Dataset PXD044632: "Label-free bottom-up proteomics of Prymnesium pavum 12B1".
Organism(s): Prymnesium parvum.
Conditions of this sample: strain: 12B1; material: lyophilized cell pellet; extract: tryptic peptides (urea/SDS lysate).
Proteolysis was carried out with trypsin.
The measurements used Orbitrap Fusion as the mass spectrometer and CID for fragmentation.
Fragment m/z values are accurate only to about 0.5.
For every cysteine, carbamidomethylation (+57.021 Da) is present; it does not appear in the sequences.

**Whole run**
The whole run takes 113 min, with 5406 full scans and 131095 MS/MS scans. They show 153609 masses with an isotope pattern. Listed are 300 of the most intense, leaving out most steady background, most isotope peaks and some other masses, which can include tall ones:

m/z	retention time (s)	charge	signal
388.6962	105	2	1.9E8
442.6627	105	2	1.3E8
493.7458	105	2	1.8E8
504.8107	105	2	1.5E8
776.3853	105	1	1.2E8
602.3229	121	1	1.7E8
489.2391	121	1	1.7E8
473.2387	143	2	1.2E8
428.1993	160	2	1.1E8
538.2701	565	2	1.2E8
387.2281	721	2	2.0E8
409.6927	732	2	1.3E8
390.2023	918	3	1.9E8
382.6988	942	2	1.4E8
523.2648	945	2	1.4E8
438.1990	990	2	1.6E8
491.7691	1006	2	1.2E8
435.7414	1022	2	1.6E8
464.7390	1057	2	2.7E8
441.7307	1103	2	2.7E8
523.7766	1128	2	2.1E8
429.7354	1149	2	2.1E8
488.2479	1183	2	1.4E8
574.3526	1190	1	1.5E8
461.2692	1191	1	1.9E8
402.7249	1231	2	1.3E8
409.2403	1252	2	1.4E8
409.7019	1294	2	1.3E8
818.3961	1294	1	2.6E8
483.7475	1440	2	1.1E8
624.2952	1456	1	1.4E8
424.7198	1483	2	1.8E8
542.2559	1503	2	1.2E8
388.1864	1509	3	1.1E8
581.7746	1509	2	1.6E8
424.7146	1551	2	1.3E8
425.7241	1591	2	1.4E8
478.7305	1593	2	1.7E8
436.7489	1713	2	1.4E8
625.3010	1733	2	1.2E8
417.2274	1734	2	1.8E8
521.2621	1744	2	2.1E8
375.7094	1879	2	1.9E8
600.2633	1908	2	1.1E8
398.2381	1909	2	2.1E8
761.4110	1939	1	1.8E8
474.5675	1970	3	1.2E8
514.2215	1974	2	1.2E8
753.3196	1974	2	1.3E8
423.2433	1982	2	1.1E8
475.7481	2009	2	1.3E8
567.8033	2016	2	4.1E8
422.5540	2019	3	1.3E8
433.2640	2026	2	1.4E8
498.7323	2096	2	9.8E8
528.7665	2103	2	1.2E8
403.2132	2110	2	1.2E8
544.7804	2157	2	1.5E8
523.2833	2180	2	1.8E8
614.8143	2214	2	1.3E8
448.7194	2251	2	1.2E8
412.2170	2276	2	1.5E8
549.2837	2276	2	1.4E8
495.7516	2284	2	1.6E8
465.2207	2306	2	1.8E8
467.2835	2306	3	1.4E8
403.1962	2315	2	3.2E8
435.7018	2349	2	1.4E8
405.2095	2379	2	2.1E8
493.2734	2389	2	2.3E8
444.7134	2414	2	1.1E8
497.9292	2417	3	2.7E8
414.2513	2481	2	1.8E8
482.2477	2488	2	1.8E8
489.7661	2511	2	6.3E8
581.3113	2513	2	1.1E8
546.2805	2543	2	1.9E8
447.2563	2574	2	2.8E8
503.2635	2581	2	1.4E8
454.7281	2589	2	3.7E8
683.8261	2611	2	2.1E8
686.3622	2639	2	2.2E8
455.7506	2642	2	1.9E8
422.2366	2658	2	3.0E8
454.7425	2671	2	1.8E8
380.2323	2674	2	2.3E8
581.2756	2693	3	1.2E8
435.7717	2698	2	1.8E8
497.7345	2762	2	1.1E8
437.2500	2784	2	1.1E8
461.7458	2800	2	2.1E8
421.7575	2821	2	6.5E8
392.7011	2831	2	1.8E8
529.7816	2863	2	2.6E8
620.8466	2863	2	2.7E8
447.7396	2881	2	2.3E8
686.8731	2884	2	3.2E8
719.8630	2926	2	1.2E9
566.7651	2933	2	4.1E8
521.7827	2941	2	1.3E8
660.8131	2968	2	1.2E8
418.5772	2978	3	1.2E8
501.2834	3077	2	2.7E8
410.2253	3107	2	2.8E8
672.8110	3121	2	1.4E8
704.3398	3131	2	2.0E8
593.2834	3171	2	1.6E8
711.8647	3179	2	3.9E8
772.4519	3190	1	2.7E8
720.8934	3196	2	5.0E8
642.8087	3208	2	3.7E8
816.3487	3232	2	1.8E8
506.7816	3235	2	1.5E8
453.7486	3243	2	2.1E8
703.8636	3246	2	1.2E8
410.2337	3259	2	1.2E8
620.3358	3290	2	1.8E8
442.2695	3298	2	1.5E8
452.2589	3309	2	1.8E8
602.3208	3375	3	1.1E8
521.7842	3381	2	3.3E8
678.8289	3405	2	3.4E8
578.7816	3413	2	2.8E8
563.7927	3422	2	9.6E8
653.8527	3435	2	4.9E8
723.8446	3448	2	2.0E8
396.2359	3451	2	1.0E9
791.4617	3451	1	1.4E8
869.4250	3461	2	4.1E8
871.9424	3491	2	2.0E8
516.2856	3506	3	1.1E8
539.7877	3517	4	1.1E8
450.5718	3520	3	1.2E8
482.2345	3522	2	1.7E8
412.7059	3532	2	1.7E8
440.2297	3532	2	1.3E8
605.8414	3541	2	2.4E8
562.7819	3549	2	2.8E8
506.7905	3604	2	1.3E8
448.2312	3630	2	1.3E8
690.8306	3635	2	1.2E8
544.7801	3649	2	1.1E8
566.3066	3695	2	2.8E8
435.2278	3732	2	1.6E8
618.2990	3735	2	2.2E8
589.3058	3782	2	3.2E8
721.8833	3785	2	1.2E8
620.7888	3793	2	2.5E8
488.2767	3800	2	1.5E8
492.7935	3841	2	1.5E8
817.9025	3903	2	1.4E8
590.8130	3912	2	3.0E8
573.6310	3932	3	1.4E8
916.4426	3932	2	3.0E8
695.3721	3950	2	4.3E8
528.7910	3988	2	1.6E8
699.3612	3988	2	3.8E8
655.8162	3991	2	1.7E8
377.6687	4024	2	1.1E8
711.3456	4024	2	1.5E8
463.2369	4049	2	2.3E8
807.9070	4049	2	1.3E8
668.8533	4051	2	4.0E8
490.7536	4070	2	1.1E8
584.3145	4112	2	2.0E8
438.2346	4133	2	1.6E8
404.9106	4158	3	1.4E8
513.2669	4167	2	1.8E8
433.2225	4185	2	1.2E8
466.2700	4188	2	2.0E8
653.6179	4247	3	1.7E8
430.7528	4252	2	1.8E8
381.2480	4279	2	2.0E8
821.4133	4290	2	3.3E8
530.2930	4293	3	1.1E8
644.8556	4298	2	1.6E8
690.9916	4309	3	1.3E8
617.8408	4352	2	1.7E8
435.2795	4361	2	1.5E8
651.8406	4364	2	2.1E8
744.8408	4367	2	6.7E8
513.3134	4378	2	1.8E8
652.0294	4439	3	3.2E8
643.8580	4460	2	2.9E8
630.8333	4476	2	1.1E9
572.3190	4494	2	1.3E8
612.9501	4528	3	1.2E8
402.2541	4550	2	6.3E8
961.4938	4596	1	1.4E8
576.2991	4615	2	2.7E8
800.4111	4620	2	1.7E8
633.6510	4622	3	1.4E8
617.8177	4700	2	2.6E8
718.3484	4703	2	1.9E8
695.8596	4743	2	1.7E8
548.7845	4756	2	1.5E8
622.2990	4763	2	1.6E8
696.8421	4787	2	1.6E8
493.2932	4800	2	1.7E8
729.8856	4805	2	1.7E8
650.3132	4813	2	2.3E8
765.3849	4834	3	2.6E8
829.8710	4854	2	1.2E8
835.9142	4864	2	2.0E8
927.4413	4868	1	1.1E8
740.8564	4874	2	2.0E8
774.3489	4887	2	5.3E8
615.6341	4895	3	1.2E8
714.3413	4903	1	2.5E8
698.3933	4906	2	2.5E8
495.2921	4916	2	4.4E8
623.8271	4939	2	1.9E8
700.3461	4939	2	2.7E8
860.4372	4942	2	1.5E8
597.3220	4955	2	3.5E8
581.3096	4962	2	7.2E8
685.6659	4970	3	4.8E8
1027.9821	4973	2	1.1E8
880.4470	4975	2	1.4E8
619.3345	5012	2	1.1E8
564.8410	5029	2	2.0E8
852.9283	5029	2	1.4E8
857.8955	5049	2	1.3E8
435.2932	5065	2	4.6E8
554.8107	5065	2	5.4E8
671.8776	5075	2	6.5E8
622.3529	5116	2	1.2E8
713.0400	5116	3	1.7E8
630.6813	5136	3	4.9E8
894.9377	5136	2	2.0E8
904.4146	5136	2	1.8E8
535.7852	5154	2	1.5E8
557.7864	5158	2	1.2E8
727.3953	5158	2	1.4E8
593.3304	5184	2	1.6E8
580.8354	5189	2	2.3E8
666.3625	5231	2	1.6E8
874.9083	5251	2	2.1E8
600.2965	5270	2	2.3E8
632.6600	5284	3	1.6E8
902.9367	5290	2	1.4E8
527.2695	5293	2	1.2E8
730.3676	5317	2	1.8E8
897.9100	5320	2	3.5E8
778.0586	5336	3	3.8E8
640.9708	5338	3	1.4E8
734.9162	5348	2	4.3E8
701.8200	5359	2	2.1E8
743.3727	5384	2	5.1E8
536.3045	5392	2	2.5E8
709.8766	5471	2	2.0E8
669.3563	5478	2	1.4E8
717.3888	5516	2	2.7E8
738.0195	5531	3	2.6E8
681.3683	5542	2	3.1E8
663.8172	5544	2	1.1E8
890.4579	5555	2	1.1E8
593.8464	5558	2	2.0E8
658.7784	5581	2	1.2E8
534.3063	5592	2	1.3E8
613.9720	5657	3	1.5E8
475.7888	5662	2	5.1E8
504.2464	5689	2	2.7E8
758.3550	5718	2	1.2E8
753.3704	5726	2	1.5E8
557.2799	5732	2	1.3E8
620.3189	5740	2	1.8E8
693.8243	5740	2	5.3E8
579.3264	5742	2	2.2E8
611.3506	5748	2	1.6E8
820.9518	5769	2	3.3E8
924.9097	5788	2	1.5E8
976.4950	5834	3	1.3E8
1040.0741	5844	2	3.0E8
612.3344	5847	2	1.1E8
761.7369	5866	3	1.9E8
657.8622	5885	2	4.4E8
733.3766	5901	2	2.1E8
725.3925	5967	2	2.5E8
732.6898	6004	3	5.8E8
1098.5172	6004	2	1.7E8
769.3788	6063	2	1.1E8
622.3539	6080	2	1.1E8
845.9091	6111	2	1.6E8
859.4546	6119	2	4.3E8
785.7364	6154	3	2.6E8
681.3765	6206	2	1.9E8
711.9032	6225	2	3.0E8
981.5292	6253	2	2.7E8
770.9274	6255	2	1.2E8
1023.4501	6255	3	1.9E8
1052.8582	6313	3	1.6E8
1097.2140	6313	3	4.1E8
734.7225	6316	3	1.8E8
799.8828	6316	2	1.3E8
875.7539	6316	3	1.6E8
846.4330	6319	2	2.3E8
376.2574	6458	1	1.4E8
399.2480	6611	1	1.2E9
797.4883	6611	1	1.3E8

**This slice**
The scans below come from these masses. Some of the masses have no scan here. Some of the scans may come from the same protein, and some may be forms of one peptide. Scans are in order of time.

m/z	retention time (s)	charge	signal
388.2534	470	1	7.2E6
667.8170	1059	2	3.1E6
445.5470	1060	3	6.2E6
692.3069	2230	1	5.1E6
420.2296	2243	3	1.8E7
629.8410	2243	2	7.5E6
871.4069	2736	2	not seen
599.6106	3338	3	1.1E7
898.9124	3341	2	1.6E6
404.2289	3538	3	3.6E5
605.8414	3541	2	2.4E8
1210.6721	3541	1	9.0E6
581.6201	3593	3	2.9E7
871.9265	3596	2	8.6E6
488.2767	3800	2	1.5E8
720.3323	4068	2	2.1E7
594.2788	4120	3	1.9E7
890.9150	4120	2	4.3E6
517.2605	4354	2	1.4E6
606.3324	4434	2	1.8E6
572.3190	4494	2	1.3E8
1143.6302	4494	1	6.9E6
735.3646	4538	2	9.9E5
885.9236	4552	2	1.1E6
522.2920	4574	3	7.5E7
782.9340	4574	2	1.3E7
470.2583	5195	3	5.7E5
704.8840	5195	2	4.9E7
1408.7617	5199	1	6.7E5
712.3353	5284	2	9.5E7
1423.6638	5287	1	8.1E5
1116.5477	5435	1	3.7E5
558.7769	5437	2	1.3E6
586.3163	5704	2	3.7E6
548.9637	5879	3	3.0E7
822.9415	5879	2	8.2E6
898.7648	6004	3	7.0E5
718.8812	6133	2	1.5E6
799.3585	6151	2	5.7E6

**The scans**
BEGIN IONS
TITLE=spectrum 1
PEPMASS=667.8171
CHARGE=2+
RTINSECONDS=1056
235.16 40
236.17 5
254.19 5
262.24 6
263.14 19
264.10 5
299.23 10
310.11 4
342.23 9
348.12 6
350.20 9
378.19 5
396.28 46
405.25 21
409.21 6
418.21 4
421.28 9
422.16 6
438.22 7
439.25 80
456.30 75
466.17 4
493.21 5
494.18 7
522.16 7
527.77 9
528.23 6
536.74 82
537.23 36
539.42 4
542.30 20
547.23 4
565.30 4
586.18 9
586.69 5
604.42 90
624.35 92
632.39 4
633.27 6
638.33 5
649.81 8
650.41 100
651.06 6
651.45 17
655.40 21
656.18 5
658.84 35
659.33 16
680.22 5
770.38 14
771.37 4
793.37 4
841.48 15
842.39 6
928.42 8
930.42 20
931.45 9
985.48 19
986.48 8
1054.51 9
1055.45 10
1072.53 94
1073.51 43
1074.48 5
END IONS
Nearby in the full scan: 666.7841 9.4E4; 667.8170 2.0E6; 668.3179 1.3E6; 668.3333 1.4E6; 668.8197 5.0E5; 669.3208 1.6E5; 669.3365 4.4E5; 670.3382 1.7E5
Leading candidate: YVSGSADLHGSNK [99%]
From: Transketolase (AB1Y20_001619, A0AB34K965)
Peak annotations: y3 348.12; y4 405.25; y5 542.30; y6 655.40; y7 770.38; y8 841.48; y8 2+ 421.28; y9 928.42; y10 985.48; y11 1072.53; y11 2+ 536.74; b2 263.14; b3 350.20; b5 494.18; b6 565.30; b7 680.22; b8 793.37; b9 930.42; b11 1074.48; y6-NH3 638.33; y11-H2O 1054.51; y11-NH3 1055.45; y11-H2O 2+ 527.77; b6-H2O 547.23; a2 235.16; a5 466.17; prec-H2O 2+ 658.84; y7 isotope 771.37; y8 isotope 842.39; b9 isotope 931.45; y10 isotope 986.48; y11 isotope 1073.51

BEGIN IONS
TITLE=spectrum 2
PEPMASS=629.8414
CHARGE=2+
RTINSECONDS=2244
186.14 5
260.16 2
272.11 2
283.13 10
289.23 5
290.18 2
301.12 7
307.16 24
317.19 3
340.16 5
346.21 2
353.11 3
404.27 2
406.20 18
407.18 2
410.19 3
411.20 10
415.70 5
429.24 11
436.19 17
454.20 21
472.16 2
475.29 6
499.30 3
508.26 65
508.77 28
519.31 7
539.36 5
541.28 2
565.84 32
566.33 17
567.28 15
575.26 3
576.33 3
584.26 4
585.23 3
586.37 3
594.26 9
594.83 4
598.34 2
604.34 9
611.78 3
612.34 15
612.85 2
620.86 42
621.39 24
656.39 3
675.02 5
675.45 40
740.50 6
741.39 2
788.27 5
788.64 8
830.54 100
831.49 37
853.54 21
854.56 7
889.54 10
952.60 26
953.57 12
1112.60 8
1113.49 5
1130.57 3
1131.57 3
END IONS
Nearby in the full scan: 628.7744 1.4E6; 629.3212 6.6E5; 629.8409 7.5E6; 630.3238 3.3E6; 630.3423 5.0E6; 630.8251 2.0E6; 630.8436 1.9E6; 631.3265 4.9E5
Leading candidate: AGN(deam)GKPTLIVCK [95%]
From: Transketolase (AB1Y20_001619, A0AB34K965)
Peak annotations: y2 307.16; y3 406.20; y4 519.31; y7 830.54; y9 2+ 508.77; y10 1130.57; y10 2+ 565.84; y11 2+ 594.26; b4 301.12; b5 429.24; b8 740.50; b9 853.54; b10 952.60; b11 1112.60; y2-H2O 289.23; b4-H2O 283.13; b5-H2O 411.20; prec-H2O 2+ 620.86; y3 isotope 407.18; b8 isotope 741.39; y7 isotope 831.49; b9 isotope 854.56; b10 isotope 953.57; b11 isotope 1113.49; y10 isotope 1131.57

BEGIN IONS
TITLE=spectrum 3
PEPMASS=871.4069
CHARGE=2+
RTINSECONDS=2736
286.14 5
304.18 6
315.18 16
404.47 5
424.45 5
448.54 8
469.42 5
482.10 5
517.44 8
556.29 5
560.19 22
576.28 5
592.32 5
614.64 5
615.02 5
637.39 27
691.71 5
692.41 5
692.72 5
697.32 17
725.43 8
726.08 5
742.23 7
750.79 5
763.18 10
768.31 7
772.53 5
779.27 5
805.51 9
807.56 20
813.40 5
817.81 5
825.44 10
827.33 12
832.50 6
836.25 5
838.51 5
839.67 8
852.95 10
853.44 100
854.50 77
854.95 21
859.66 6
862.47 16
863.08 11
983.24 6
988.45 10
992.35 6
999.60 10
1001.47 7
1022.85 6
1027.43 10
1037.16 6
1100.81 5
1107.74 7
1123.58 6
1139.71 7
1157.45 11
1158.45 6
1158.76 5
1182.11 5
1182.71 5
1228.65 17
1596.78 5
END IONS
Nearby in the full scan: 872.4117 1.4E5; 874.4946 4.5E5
Leading candidate: GIDEVAGTCAAHGEAGVK [99%]
From: Transketolase (AB1Y20_001619, A0AB34K965)
Peak annotations: y6 560.19; y7 697.32; y8 768.31; y10 999.60; y12 1157.45; y13 1228.65; y13 2+ 615.02; b12 1182.71; b8-H2O 725.43; b11-H2O 1027.43; prec-H2O 2+ 862.47; y12 isotope 1158.45

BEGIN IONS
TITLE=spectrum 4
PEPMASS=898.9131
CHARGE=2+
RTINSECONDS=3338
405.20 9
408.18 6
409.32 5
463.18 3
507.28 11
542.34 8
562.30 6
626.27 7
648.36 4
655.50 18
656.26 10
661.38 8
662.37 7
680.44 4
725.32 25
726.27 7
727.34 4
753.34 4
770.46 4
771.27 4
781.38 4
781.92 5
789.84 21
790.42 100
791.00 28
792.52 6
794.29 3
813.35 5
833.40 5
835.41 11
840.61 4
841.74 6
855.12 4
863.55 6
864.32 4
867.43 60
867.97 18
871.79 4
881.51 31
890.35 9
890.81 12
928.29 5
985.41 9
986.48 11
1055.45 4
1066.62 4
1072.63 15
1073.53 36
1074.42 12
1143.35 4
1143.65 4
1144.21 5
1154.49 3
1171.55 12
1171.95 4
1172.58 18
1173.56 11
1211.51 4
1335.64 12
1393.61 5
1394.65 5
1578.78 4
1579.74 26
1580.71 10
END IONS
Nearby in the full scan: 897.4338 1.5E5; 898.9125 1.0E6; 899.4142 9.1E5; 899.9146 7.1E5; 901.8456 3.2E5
Compared with scan 1, this peptide measures about 462.19 Da heavier. The peaks in common include that scan's y4, y5, y6, y7, y10 and y11. Moved by the same mass: scan 1's b2 to 725.32 (b6 here).
Leading candidate: AM(ox)PFYVSGSADLHGSNK [99%]
From: Transketolase (AB1Y20_001619, A0AB34K965)
Peak annotations: y4 405.20; y5 542.34; y6 655.50; y7 770.46; y10 985.41; y11 1072.63; y12 1171.55; y15 1578.78; y15 2+ 789.84; y16 2+ 863.55; b4 463.18; b5 626.27; b6 725.32; y7-NH3 753.34; y11-NH3 1055.45; y12-NH3 1154.49; b7-H2O 794.29; b6 isotope 726.27

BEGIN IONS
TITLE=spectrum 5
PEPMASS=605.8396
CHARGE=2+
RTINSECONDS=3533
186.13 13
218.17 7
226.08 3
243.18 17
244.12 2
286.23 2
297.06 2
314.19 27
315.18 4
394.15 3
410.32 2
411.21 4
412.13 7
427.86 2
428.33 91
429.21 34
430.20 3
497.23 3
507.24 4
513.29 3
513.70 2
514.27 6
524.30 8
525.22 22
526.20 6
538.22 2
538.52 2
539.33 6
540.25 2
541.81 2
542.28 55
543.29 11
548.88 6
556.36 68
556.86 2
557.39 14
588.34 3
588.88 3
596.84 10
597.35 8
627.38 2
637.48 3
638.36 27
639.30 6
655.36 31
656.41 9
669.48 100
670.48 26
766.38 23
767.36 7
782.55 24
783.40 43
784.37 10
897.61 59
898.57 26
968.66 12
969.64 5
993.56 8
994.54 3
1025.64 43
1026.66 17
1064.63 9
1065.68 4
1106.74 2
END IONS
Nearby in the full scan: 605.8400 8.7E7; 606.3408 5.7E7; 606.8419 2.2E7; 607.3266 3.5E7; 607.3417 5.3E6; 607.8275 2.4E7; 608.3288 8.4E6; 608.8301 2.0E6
Leading candidate: NAGADIIQPIAK [99%]
From: Transketolase (AB1Y20_001619, A0AB34K965)
Peak annotations: y2 218.17; y4 428.33; y5 556.36; y6 669.48; y7 782.55; y8 897.61; y9 968.66; y10 1025.64; y10 2+ 513.29; y11 2+ 548.88; b2 186.13; b3 243.18; b4 314.19; b6 542.28; b7 655.36; b8 783.40; b10 993.56; b11 1064.63; y4-H2O 410.32; y5-NH3 539.33; b3-NH3 226.08; b4-NH3 297.06; b5-H2O 411.21; b5-NH3 412.13; b6-H2O 524.30; b6-NH3 525.22; b7-H2O 637.48; b7-NH3 638.36; b8-NH3 766.38; a4 286.23; a6 514.27; prec-H2O 2+ 596.84; b6-NH3 isotope 526.20; y5-NH3 isotope 540.25; b6 isotope 543.29; b7-NH3 isotope 639.30; b7 isotope 656.41; y6 isotope 670.48; b8-NH3 isotope 767.36; b8 isotope 784.37; y8 isotope 898.57; y9 isotope 969.64; b10 isotope 994.54; y10 isotope 1026.66; b11 isotope 1065.68

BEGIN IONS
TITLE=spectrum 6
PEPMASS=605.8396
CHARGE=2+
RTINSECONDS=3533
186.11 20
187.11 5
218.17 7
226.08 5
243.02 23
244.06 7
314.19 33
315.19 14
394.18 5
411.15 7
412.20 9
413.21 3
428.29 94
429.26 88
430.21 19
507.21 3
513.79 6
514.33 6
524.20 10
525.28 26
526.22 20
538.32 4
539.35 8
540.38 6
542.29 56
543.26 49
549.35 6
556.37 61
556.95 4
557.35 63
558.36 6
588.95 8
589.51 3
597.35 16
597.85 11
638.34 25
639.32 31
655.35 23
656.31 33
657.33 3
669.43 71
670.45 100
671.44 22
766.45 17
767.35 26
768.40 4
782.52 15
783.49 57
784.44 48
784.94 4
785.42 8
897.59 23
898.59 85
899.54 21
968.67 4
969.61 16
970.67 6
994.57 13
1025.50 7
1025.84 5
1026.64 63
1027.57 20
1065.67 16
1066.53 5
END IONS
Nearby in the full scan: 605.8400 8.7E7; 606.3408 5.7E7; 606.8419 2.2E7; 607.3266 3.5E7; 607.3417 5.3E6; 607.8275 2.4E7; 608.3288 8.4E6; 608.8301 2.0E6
The same precursor as scan 5 and at about the same time. Recurring here: scan 5's y2, y4, y5, y6, y7, y8, y9 and y10.
Leading candidate: NAGADIIQPIAK [99%]
From: Transketolase (AB1Y20_001619, A0AB34K965)
Peak annotations: y2 218.17; y4 428.29; y5 556.37; y6 669.43; y7 782.52; y8 897.59; y9 968.67; y10 1025.50; b2 186.11; b3 243.02; b4 314.19; b6 542.29; b7 655.35; b8 783.49; y5-H2O 538.32; y5-NH3 539.35; b3-NH3 226.08; b5-H2O 411.15; b5-NH3 412.20; b6-H2O 524.20; b6-NH3 525.28; b7-NH3 638.34; b8-NH3 766.45; a6 514.33; b5-NH3 isotope 413.21

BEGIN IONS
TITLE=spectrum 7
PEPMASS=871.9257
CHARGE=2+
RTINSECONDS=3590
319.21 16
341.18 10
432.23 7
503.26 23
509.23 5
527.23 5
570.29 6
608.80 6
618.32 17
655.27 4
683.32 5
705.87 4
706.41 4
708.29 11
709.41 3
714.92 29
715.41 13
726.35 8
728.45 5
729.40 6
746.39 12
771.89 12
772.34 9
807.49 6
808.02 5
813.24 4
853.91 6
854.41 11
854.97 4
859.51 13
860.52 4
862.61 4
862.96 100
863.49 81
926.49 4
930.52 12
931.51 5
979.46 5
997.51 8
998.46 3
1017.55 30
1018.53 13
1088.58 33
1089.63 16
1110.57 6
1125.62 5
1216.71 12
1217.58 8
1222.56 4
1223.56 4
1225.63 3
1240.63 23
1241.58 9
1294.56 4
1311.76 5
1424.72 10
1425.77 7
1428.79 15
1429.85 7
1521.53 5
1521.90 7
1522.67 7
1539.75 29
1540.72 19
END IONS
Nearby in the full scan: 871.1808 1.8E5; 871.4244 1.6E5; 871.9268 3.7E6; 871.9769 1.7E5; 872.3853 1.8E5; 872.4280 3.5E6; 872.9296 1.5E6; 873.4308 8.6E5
Leading candidate: EANPDKASALQDAIDGK [99%]
From: Transketolase (AB1Y20_001619, A0AB34K965)
Peak annotations: y3 319.21; y4 432.23; y5 503.26; y6 618.32; y7 746.39; y8 859.51; y9 930.52; y10 1017.55; y11 1088.58; y12 1216.71; y12 2+ 608.80; y14 1428.79; y14 2+ 714.92; y15 2+ 771.89; y16 2+ 807.49; b5 527.23; b6 655.27; b7 726.35; b10 997.51; b11 1125.62; b12 1240.63; b13 1311.76; b14 1424.72; b15 1539.75; y7-H2O 728.45; y7-NH3 729.40; b5-H2O 509.23; b7-H2O 708.29; b10-H2O 979.46; b12-H2O 1222.56; b13-NH3 1294.56; prec-H2O 2+ 862.96; y8 isotope 860.52; y9 isotope 931.51; b10 isotope 998.46; y10 isotope 1018.53; y11 isotope 1089.63; y12 isotope 1217.58; b12 isotope 1241.58; b14 isotope 1425.77; y14 isotope 1429.85; b15 isotope 1540.72

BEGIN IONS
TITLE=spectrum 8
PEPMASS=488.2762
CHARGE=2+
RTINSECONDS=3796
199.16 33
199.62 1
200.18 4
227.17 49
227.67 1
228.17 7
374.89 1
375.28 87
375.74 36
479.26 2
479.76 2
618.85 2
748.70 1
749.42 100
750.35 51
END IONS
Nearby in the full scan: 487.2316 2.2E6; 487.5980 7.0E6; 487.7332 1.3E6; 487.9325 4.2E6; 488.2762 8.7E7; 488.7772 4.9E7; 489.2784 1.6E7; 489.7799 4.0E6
Leading candidate: LIPTFEAGK [60%]; another sequence or form [40%]
From: Transketolase (AB1Y20_001619, A0AB34K965), if the peptide is right
Peak annotations: y7 749.42; y7 2+ 375.28; b2 227.17; a2 199.16; y7 isotope 750.35

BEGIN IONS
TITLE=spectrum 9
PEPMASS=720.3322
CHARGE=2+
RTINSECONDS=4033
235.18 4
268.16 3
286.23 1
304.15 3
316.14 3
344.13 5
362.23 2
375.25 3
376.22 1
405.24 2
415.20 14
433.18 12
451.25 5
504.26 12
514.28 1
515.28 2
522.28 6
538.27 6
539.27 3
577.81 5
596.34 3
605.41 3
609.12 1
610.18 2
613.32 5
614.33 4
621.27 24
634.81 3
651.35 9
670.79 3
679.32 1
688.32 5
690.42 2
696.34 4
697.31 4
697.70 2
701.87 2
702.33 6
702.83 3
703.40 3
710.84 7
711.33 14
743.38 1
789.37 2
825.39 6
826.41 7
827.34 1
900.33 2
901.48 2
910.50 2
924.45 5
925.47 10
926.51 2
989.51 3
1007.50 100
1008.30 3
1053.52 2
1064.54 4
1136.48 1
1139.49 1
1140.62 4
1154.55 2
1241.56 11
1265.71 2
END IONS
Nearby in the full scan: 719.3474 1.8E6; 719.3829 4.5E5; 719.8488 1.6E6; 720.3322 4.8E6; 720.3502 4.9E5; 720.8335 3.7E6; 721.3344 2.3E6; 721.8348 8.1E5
Leading candidate: VVSM(ox)PCVEAFER [99%]
From: Transketolase (AB1Y20_001619, A0AB34K965)
Peak annotations: y2 304.15; y3 451.25; y4 522.28; y5 651.35; y7 910.50; y8 1007.50; y9 2+ 577.81; y10 1241.56; y10 2+ 621.27; y11 2+ 670.79; b4 433.18; b6 690.42; b7 789.37; b11 1265.71; b3-H2O 268.16; b4-H2O 415.20; b8-H2O 900.33; y4-H2O or y8 2+ 504.26; prec-H2O 2+ 711.33

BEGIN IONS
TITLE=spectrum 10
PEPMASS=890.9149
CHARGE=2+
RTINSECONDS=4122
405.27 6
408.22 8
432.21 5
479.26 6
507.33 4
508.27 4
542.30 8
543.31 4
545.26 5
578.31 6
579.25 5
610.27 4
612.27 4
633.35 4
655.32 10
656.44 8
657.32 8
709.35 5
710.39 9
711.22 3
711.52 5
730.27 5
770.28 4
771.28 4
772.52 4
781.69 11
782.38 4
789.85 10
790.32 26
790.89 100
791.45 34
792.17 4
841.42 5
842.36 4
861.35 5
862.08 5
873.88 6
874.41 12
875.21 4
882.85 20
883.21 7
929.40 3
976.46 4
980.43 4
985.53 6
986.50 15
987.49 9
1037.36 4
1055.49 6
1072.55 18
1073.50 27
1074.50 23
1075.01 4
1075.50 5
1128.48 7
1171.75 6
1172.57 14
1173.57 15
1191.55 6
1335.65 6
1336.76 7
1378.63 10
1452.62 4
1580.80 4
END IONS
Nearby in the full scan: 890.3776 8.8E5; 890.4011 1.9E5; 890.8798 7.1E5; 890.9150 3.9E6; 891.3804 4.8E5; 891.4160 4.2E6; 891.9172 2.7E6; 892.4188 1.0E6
Compared with scan 4, the neutral mass is about 16.00 Da lighter. Recurring here: scan 4's y4, y5, y6, y7, y10, y11, y12 and y15 2+. Shifted by that mass: that scan's b5 to 610.27, b6 to 709.35.
Leading candidate: AMPFYVSGSADLHGSNK [90%]
From: Transketolase (AB1Y20_001619, A0AB34K965)
Peak annotations: y4 405.27; y5 542.30; y6 655.32; y7 770.28; y8 841.42; y10 985.53; y11 1072.55; y12 1171.75; y15 2+ 790.32; b5 610.27; b6 709.35; y11-NH3 1055.49; prec-NH3 2+ 882.85

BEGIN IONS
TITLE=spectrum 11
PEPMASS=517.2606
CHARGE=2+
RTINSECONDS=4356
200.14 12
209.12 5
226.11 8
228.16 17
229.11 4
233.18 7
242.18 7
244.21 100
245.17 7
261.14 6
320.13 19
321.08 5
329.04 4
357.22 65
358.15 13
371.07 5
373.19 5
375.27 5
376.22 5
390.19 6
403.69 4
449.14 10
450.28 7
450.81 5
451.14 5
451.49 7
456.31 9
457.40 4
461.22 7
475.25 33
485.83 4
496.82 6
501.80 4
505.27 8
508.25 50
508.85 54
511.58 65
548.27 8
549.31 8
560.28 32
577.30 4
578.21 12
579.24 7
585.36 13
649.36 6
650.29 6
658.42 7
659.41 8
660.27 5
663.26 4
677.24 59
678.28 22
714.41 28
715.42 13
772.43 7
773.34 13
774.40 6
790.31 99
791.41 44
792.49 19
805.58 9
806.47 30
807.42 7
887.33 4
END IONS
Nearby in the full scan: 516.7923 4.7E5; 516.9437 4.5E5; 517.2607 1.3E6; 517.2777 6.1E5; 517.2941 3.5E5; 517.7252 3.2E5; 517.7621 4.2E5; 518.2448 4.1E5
Leading candidate: (fo)-YQEEVLPK [85%]; another sequence or form [15%]
From: Transketolase (AB1Y20_001619, A0AB34K965)
Peak annotations: y2 244.21; y3 357.22; y4 456.31; y5 585.36; y6 714.41; b2 320.13; b3 449.14; b4 578.21; b5 677.24; b6 790.31; b7 887.33; y2-H2O 226.11; b4-H2O 560.28; b6-H2O 772.43; b6-NH3 773.34; prec-H2O 2+ 508.25; y3 isotope 358.15; b5 isotope 678.28; y6 isotope 715.42; b6-NH3 isotope 774.40; b6 isotope 791.41

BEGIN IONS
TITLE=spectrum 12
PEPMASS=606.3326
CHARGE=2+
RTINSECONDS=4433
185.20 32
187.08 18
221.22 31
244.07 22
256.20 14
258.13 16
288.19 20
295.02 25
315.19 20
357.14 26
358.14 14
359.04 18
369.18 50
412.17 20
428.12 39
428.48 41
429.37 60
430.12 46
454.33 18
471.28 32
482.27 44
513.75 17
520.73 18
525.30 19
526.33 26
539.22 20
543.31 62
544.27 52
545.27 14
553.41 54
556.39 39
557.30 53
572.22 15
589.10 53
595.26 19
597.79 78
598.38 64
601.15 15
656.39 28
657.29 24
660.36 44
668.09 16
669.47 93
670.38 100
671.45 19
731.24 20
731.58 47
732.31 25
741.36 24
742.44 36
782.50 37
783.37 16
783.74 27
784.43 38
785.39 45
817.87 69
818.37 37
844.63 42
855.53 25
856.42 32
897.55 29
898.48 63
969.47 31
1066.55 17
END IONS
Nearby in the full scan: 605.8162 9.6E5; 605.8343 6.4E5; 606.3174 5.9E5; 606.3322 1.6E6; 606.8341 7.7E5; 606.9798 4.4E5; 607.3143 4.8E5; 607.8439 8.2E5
Relative to scan 5, this peptide measures about 0.99 Da heavier. Recurring here: scan 5's y5, y6, y7 and y8.
Leading candidate: N(deam)AGADIIQPIAK [95%]
From: Transketolase (AB1Y20_001619, A0AB34K965)
Peak annotations: y5 556.39; y6 669.47; y7 782.50; y8 897.55; b2 187.08; b3 244.07; b4 315.19; b6 543.31; b7 656.39; b8 784.43; b5-H2O 412.17; b6-H2O 525.30; b6-NH3 526.33; y7 isotope 783.37

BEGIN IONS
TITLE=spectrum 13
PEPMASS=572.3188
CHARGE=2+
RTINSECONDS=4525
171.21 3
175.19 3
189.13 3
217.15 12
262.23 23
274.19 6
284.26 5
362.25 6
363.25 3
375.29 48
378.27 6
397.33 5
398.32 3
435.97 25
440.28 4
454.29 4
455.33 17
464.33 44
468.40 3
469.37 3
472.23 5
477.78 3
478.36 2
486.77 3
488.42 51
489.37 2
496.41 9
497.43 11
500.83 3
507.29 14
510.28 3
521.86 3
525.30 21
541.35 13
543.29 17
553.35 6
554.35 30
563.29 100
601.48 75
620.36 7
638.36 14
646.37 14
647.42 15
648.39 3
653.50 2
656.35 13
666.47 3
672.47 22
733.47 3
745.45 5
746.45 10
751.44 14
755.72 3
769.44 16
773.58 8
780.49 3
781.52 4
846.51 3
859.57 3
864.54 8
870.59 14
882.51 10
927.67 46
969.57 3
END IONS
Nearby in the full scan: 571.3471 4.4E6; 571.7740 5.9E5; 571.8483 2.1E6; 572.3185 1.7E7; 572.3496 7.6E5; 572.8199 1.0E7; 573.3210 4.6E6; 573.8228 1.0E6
Leading candidate: TDGPTALILSR [99%]
From: Transketolase (AB1Y20_001619, A0AB34K965)
Peak annotations: y1 175.19; y2 262.23; y3 375.29; y4 488.42; y5 601.48; y6 672.47; y7 773.58; y8 870.59; y8 2+ 435.97; y9 927.67; y9 2+ 464.33; y10 2+ 521.86; b2 217.15; b3 274.19; b5 472.23; b6 543.29; b7 656.35; b8 769.44; b9 882.51; b10 969.57; y9-H2O 2+ 455.33; b5-H2O 454.29; b6-H2O 525.30; b7-H2O 638.36; b8-H2O 751.44; b9-H2O 864.54; a2 189.13; prec-H2O 2+ 563.29; y4 isotope 489.37

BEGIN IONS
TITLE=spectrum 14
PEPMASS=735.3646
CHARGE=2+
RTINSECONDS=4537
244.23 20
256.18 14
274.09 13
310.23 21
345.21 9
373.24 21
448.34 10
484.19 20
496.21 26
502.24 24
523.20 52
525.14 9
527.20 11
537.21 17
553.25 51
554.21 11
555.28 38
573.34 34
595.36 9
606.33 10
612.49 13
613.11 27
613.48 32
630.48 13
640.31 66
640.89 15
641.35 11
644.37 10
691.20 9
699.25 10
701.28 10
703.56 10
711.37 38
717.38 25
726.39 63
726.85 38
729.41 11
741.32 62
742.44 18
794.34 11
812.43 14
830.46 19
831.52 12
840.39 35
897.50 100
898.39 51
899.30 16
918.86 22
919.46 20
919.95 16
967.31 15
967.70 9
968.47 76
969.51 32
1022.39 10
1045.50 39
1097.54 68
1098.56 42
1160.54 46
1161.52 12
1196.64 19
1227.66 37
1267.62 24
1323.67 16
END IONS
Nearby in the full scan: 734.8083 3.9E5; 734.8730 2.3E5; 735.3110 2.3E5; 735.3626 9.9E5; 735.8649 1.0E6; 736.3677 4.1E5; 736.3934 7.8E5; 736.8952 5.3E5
Leading candidate: TTAVEAGVTSGWYK [99%]
From: Transketolase (AB1Y20_001619, A0AB34K965)
Peak annotations: y2 310.23; y3 496.21; y4 553.25; y5 640.31; y6 741.32; y7 840.39; y8 897.50; y9 968.47; y10 1097.54; y11 1196.64; y12 1267.62; b3 274.09; b4 373.24; b5 502.24; b6 573.34; b8 729.41; b9 830.46; b12 1160.54; b13 1323.67; b3-H2O 256.18; b5-H2O 484.19; b6-H2O 555.28; b8-H2O 711.37; b9-H2O 812.43; a4 345.21; prec-H2O 2+ 726.39; y4 isotope 554.21; y6 isotope 742.44; b9 isotope 831.52; y8 isotope 898.39; y9 isotope 969.51; y10 isotope 1098.56; b12 isotope 1161.52

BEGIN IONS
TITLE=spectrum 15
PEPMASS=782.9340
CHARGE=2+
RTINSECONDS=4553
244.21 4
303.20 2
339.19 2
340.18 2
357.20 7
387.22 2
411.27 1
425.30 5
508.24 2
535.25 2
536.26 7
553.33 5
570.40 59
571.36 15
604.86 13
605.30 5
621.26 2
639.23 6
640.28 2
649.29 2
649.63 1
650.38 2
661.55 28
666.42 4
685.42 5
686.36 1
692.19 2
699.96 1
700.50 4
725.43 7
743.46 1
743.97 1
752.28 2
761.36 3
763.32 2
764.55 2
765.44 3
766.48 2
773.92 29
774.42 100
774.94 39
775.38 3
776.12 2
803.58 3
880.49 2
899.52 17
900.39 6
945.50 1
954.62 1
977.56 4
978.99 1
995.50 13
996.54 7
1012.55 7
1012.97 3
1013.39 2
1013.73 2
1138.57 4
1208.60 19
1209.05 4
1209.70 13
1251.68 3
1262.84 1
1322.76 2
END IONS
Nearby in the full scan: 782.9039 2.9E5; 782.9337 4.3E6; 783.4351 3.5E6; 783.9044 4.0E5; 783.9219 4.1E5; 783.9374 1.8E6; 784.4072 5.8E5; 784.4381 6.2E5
Leading candidate: QDLPVIDVDPAVKR [99%]
From: Transketolase (AB1Y20_001619, A0AB34K965)
Peak annotations: y2 303.20; y5 570.40; y6 685.42; y8 899.52; y9 1012.55; y11 1208.60; y11 2+ 604.86; y12 2+ 661.55; b2 244.21; b3 357.20; b6 666.42; b8 880.49; b9 995.50; b3-H2O 339.19; b3-NH3 340.18; b5-NH3 536.26; b7-NH3 764.55; b9-H2O 977.56; prec-H2O 2+ 774.42; y5 isotope 571.36; y6 isotope 686.36; y8 isotope 900.39; b9 isotope 996.54

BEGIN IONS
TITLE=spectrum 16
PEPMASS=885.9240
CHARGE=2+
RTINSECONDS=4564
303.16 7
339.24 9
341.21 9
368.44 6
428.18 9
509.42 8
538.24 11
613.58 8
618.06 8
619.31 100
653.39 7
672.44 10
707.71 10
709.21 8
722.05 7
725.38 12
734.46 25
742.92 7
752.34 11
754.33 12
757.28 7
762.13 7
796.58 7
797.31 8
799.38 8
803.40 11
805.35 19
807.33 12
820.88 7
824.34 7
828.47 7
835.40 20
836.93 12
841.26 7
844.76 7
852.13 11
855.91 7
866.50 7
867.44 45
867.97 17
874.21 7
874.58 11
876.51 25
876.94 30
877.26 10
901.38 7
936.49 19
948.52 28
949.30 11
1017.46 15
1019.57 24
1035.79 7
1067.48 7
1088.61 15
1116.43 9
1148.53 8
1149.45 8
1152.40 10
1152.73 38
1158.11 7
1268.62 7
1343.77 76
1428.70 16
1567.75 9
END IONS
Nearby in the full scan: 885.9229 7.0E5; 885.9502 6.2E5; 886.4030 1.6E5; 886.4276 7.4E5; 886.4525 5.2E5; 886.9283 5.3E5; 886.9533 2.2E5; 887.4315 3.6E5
Against scan 7, the neutral mass is about 28.00 Da heavier. The peaks in common include that scan's y6, y10, y11, y14 and y16 2+. Shifted by that mass: that scan's b7 to 754.33, b12 to 1268.62, b15 to 1567.75.
Leading candidate: (fo)-EANPDKASALQDAIDGK [85%]; another sequence or form [15%]
From: Transketolase (AB1Y20_001619, A0AB34K965)
Peak annotations: y6 618.06; y10 1017.46; y10 2+ 509.42; y11 1088.61; y14 1428.70; y16 2+ 807.33; b7 754.33; b8 841.26; b12 1268.62; b15 1567.75; b5-NH3 538.24; b8-NH3 824.34; prec-H2O 2+ 876.94

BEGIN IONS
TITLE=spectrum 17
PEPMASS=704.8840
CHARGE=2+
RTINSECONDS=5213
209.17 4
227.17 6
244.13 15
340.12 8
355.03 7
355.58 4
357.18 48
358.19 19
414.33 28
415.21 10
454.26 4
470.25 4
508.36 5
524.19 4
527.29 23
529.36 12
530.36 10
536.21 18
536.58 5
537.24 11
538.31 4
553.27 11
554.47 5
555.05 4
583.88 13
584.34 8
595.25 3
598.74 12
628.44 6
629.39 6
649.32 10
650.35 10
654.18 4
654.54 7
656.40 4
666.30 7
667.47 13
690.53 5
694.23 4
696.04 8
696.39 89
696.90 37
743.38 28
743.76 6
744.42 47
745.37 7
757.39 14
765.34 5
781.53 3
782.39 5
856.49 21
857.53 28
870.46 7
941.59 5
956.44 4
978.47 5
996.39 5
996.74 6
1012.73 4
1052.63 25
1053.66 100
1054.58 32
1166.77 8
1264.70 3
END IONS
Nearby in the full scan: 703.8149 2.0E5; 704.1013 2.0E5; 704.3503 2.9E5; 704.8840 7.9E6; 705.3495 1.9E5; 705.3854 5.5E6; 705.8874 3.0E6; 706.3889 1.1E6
Against scan 15, the neutral mass is about 156.10 Da lighter. Recurring here: that scan's b2, b3 and b6. Moved by the same mass: that scan's y5 to 414.33 (y4 here), y6 to 529.36 (y5 here), y8 to 743.38 (y7 here), y9 to 856.49 (y8 here), y11 to 1052.63 (y10 here).
Leading candidate: QDLPVIDVDPAVK [99%]
From: Transketolase (AB1Y20_001619, A0AB34K965)
Peak annotations: y4 414.33; y5 529.36; y6 628.44; y7 743.38; y8 856.49; y10 1052.63; y10 2+ 527.29; b2 244.13; b3 357.18; b4 454.26; b5 553.27; b6 666.30; b7 781.53; b2-NH3 227.17; b3-NH3 340.12; b5-NH3 536.21; b6-NH3 649.32; b9-NH3 978.47; prec-H2O 2+ 696.04; y4 isotope 415.21; b5 isotope 554.47

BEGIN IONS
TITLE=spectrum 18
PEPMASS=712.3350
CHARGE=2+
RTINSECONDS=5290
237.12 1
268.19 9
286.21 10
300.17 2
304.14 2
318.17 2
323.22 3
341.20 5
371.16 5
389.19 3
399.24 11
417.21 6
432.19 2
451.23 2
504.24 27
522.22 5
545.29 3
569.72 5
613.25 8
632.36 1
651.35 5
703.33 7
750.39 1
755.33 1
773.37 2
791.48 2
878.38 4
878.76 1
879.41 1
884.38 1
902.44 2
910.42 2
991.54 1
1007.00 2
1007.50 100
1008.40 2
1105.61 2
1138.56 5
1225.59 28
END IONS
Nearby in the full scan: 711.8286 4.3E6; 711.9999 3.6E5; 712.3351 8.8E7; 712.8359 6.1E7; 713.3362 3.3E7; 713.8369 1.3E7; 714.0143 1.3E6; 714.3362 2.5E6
Compared with scan 9, this peptide measures about 15.99 Da lighter. Shared peaks include scan 9's y2, y3, y4, y5, y7 and y8. Moved by the same mass, divided by the ion's charge: scan 9's b4 to 417.21, b7 to 773.37, y9 2+ to 569.72, y10 to 1225.59, y10 2+ to 613.25.
Leading candidate: VVSMPCVEAFER [99%]
From: Transketolase (AB1Y20_001619, A0AB34K965)
Peak annotations: y2 304.14; y3 451.23; y4 522.22; y5 651.35; y7 910.42; y8 1007.50; y9 1138.56; y9 2+ 569.72; y10 1225.59; y10 2+ 613.25; b3 286.21; b4 417.21; b7 773.37; b8 902.44; b3-H2O 268.19; b4-H2O 399.24; b7-H2O 755.33; b8-H2O 884.38; a4 389.19; y4-H2O or y8 2+ 504.24; prec-H2O 2+ 703.33; y8 isotope 1008.40

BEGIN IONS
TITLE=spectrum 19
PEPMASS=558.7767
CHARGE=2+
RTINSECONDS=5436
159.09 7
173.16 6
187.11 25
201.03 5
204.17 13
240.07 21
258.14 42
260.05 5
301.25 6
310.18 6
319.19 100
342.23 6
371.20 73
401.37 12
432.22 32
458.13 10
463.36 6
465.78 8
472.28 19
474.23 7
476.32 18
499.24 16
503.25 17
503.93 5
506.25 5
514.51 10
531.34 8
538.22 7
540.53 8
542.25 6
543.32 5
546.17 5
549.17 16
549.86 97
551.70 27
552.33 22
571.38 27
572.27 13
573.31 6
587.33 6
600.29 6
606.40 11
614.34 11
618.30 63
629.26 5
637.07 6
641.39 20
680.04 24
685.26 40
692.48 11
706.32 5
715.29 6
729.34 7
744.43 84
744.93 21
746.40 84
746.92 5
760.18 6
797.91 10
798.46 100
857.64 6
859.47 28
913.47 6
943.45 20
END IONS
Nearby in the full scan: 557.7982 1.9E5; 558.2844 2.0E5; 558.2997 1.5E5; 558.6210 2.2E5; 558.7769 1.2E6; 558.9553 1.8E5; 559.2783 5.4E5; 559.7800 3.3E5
Against scan 16, this peptide measures about 654.29 Da lighter. The peaks in common include that scan's y6. Shifted by that mass: that scan's b8 to 187.11 (b2 here), b12 to 614.34 (b6 here).
Leading candidate: (fo)-ASALQDAIDGK [90%]
From: Transketolase (AB1Y20_001619, A0AB34K965)
Peak annotations: y2 204.17; y3 319.19; y4 432.22; y5 503.25; y6 618.30; y7 746.40; y8 859.47; y9 2+ 465.78; b2 187.11; b3 258.14; b4 371.20; b5 499.24; b6 614.34; b7 685.26; b8 798.46; y6-H2O 600.29; y7-NH3 729.34; b3-H2O 240.07; a2 159.09; prec-H2O 2+ 549.86

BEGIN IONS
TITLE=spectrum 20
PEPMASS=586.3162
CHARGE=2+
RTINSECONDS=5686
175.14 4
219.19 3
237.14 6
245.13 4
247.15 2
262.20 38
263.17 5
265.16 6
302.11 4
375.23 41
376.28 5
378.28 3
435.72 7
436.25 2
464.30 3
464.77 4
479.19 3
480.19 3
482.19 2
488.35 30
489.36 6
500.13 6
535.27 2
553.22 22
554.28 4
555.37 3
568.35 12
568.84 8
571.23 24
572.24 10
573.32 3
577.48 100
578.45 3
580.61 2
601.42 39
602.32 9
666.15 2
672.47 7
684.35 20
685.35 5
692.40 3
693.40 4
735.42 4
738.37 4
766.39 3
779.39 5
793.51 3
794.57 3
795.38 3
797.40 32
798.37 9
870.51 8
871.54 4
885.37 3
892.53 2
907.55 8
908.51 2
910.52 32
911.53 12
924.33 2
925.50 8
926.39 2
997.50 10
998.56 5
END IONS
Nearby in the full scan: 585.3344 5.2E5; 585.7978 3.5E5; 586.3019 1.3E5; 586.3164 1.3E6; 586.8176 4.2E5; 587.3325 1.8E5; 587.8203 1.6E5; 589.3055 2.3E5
Against scan 13, this peptide measures about 27.99 Da heavier. Recurring here: scan 13's y1, y2, y3, y4, y5, y6, y8 and y9 2+. Moved by the same mass: scan 13's b3 to 302.11, b5 to 500.13, b6 to 571.23, b7 to 684.35, b8 to 797.40.
Leading candidate: (fo)-TDGPTALILSR [90%]
From: Transketolase (AB1Y20_001619, A0AB34K965)
Peak annotations: y1 175.14; y2 262.20; y3 375.23; y4 488.35; y5 601.42; y6 672.47; y8 870.51; y9 2+ 464.30; b3 302.11; b5 500.13; b6 571.23; b7 684.35; b8 797.40; b9 910.52; b10 997.50; b5-H2O 482.19; b6-H2O 553.22; b8-H2O 779.39; b9-H2O 892.53; prec-H2O 2+ 577.48; y3 isotope 376.28; y4 isotope 489.36; b6-H2O isotope 554.28; b6 isotope 572.24; y5 isotope 602.32; b7 isotope 685.35; b8 isotope 798.37; y8 isotope 871.54; b9 isotope 911.53; b10 isotope 998.56

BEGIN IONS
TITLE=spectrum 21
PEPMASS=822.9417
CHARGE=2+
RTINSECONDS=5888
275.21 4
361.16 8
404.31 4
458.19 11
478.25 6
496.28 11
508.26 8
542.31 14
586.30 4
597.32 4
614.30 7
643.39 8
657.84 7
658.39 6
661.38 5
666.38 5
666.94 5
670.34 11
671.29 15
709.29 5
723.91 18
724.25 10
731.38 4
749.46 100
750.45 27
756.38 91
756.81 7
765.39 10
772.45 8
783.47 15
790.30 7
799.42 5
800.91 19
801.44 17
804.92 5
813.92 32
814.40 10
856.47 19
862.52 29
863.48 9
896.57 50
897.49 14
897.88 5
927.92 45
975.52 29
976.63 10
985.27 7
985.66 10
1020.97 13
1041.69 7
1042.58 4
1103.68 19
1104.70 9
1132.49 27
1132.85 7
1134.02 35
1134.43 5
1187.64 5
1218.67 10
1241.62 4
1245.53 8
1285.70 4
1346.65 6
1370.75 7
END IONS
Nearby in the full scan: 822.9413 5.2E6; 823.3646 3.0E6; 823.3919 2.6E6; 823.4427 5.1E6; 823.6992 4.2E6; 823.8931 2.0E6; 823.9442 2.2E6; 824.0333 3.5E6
Leading candidate: TPDLDKLIPTFEAGK [99%]
From: Transketolase (AB1Y20_001619, A0AB34K965)
Peak annotations: y3 275.21; y4 404.31; y7 749.46; y8 862.52; y9 975.52; y10 1103.68; y11 1218.67; y12 2+ 666.38; y13 2+ 723.91; y14 2+ 772.45; b5 542.31; b6 670.34; b7 783.47; b8 896.57; b11 1241.62; b12 1370.75; y7-H2O 731.38; b7-H2O 765.39; prec-H2O 2+ 813.92; y7 isotope 750.45; y8 isotope 863.48; b8 isotope 897.49; y10 isotope 1104.70

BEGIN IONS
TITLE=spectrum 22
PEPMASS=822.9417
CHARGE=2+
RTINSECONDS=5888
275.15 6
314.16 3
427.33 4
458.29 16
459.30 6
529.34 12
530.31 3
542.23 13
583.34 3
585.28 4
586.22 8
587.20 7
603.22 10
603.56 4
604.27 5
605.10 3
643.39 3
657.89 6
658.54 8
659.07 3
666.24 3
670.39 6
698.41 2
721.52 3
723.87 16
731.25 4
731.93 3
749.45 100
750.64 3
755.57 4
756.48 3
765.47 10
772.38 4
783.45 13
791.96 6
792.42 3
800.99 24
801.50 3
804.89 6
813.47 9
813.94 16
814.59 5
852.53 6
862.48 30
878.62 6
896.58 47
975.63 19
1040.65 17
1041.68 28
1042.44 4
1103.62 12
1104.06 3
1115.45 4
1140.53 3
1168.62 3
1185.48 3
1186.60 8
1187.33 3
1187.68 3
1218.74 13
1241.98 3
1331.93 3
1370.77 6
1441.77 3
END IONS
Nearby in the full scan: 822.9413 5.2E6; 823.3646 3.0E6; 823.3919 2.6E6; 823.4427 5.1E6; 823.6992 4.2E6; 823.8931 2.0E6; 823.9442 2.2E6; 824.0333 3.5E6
The same precursor as scan 21 and at about the same time. Shared peaks include scan 21's b12, y3, y7, y8, y9, y10, y11 and y13 2+.
Leading candidate: TPDLDKLIPTFEAGK [99%]
From: Transketolase (AB1Y20_001619, A0AB34K965)
Peak annotations: y3 275.15; y7 749.45; y8 862.48; y9 975.63; y10 1103.62; y11 1218.74; y12 1331.93; y13 2+ 723.87; b3 314.16; b4 427.33; b5 542.23; b6 670.39; b7 783.45; b8 896.58; b12 1370.77; b13 1441.77; b7-H2O 765.47; b8-H2O 878.62; a7 755.57; prec-H2O 2+ 813.94; y7 isotope 750.64

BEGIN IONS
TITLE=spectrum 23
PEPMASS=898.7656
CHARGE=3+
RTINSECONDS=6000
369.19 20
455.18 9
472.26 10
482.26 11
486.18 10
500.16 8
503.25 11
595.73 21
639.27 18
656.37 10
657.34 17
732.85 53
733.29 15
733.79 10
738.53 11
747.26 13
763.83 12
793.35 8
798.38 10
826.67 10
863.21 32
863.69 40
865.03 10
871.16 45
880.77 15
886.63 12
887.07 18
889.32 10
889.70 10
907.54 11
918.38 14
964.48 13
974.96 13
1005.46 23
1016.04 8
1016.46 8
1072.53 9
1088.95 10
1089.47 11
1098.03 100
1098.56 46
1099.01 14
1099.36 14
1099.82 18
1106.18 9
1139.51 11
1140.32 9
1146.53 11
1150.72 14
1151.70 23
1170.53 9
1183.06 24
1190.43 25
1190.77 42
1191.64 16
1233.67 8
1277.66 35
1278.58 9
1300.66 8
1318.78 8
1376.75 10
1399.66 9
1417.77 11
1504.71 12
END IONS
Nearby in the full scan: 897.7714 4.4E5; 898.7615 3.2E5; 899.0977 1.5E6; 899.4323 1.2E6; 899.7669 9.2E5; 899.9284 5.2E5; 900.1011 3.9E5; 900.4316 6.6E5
Leading candidate: ESLGLPEDKWYVSPETYDYFKK [90%]
From: Transketolase (AB1Y20_001619, A0AB34K965)
Peak annotations: y7 964.48; y9 1190.77; y10 1277.66; y11 1376.75; y15 3+ 657.34; y17 2+ 1098.03; y17 3+ 732.85; y19 2+ 1183.06; b5 500.16; b11 1318.78; b12 1417.77; b13 1504.71; b4-H2O 369.19; b5-H2O 482.26; b11-H2O 1300.66; b16-H2O 2+ 907.54; y13 2+ or y6 863.21; y9 isotope 1191.64; y10 isotope 1278.58

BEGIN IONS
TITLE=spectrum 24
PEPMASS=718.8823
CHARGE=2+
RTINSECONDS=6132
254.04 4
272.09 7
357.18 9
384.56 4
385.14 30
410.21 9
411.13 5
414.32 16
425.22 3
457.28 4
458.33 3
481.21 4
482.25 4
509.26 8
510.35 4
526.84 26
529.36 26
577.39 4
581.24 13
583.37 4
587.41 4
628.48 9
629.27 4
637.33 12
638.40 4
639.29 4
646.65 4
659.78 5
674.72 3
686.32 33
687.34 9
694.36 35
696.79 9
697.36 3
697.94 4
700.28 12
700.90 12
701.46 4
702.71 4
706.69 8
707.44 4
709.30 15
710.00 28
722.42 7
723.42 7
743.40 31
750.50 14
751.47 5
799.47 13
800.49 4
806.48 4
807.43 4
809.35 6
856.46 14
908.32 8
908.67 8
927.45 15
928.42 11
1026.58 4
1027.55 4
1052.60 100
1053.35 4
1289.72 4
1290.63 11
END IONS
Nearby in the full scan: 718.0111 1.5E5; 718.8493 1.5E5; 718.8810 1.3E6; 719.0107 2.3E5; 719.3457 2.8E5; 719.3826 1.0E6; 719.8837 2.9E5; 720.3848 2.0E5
Against scan 17, this peptide measures about 28.00 Da heavier. The peaks in common include that scan's y4, y5, y6, y7, y8, y10 and y10 2+. Moved by the same mass: that scan's b2 to 272.09, b3 to 385.14, b4 to 482.25, b5 to 581.24, b6 to 694.36.
Leading candidate: (fo)-QDLPVIDVDPAVK [90%]
From: Transketolase (AB1Y20_001619, A0AB34K965)
Peak annotations: y4 414.32; y5 529.36; y6 628.48; y7 743.40; y8 856.46; y10 1052.60; y10 2+ 526.84; y11 2+ 583.37; b2 272.09; b3 385.14; b4 482.25; b5 581.24; b6 694.36; b7 809.35; b8 908.32; b12 1290.63; b2-H2O 254.04; a3 357.18; prec-H2O 2+ 710.00

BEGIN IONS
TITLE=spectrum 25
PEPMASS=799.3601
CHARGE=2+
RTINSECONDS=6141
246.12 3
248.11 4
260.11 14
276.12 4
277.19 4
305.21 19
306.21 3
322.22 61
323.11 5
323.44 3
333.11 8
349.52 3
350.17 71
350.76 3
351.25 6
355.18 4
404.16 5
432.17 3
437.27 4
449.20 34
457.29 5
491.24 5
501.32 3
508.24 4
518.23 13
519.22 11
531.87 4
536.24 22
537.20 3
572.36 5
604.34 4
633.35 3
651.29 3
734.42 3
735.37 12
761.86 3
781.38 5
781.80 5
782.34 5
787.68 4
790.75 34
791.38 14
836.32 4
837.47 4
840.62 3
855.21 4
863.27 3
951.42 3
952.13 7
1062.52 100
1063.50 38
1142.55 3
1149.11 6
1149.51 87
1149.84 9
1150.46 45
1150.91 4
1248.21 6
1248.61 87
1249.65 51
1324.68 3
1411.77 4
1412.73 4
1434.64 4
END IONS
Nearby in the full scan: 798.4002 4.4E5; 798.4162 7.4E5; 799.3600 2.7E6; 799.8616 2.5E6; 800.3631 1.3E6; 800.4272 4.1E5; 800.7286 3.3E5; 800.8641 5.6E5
Leading candidate: WYVSPETYDYFK [99%]
From: Transketolase (AB1Y20_001619, A0AB34K965)
Peak annotations: y3 457.29; y4 572.36; y5 735.37; y6 836.32; y8 1062.52; y8 2+ 531.87; y9 1149.51; y10 1248.61; y11 1411.77; b2 350.17; b3 449.20; b4 536.24; b5 633.35; b7 863.27; y2-H2O 276.12; y2-NH3 277.19; b2-NH3 333.11; b4-H2O 518.23; a2 322.22; a4 508.24; a6 734.42; prec-H2O 2+ 790.75; b4 isotope 537.20; y8 isotope 1063.50; y10 isotope 1249.65; y11 isotope 1412.73

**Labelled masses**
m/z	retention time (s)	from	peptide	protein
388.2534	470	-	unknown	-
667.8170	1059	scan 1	YVSGSADLHGSNK	Transketolase (A0AB34K965)
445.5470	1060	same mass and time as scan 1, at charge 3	YVSGSADLHGSNK	Transketolase (A0AB34K965)
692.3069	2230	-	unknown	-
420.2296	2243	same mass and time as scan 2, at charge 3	AGN(deam)GKPTLIVCK	Transketolase (A0AB34K965)
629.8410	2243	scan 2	AGN(deam)GKPTLIVCK	Transketolase (A0AB34K965)
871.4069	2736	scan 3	GIDEVAGTCAAHGEAGVK	Transketolase (A0AB34K965)
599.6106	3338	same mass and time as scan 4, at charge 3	AM(ox)PFYVSGSADLHGSNK	Transketolase (A0AB34K965)
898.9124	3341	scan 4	AM(ox)PFYVSGSADLHGSNK	Transketolase (A0AB34K965)
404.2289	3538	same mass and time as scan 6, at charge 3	NAGADIIQPIAK	Transketolase (A0AB34K965)
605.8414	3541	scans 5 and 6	NAGADIIQPIAK	Transketolase (A0AB34K965)
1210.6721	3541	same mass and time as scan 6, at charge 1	NAGADIIQPIAK	Transketolase (A0AB34K965)
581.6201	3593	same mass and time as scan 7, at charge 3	EANPDKASALQDAIDGK	Transketolase (A0AB34K965)
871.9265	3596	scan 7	EANPDKASALQDAIDGK	Transketolase (A0AB34K965)
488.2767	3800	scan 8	LIPTFEAGK (uncertain)	Transketolase (A0AB34K965), if the peptide is right
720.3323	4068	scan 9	VVSM(ox)PCVEAFER	Transketolase (A0AB34K965)
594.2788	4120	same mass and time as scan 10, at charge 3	AMPFYVSGSADLHGSNK	Transketolase (A0AB34K965)
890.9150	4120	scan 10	AMPFYVSGSADLHGSNK	Transketolase (A0AB34K965)
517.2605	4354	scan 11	(fo)-YQEEVLPK	Transketolase (A0AB34K965)
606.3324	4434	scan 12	N(deam)AGADIIQPIAK	Transketolase (A0AB34K965)
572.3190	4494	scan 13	TDGPTALILSR	Transketolase (A0AB34K965)
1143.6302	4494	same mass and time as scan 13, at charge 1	TDGPTALILSR	Transketolase (A0AB34K965)
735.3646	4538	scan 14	TTAVEAGVTSGWYK	Transketolase (A0AB34K965)
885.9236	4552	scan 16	(fo)-EANPDKASALQDAIDGK	Transketolase (A0AB34K965)
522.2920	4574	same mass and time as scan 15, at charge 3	QDLPVIDVDPAVKR	Transketolase (A0AB34K965)
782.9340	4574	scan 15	QDLPVIDVDPAVKR	Transketolase (A0AB34K965)
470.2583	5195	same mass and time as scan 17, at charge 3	QDLPVIDVDPAVK	Transketolase (A0AB34K965)
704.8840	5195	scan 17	QDLPVIDVDPAVK	Transketolase (A0AB34K965)
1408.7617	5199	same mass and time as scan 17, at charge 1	QDLPVIDVDPAVK	Transketolase (A0AB34K965)
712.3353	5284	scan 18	VVSMPCVEAFER	Transketolase (A0AB34K965)
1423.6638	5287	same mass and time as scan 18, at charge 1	VVSMPCVEAFER	Transketolase (A0AB34K965)
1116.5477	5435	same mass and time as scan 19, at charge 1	(fo)-ASALQDAIDGK	Transketolase (A0AB34K965)
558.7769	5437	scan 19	(fo)-ASALQDAIDGK	Transketolase (A0AB34K965)
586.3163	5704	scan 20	(fo)-TDGPTALILSR	Transketolase (A0AB34K965)
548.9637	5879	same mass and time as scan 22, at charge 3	TPDLDKLIPTFEAGK	Transketolase (A0AB34K965)
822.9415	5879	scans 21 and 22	TPDLDKLIPTFEAGK	Transketolase (A0AB34K965)
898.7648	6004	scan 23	ESLGLPEDKWYVSPETYDYFKK	Transketolase (A0AB34K965)
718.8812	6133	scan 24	(fo)-QDLPVIDVDPAVK	Transketolase (A0AB34K965)
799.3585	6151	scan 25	WYVSPETYDYFK	Transketolase (A0AB34K965)

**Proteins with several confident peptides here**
- Scans 1, 2, 3, 4, 5, 6, 7, 9, 10, 11, 12, 13, 14, 15, 16, 17, 18, 19, 20, 21, 22, 23, 24 and 25: 16 peptides of Transketolase (AB1Y20_001619, A0AB34K965). These scans cover residues 278-289, 295-312, 319-340, 361-392, 398-426, 550-574, 618-629, 634-641 and 647-660 of its 697 residues. Scan 8 may belong here too.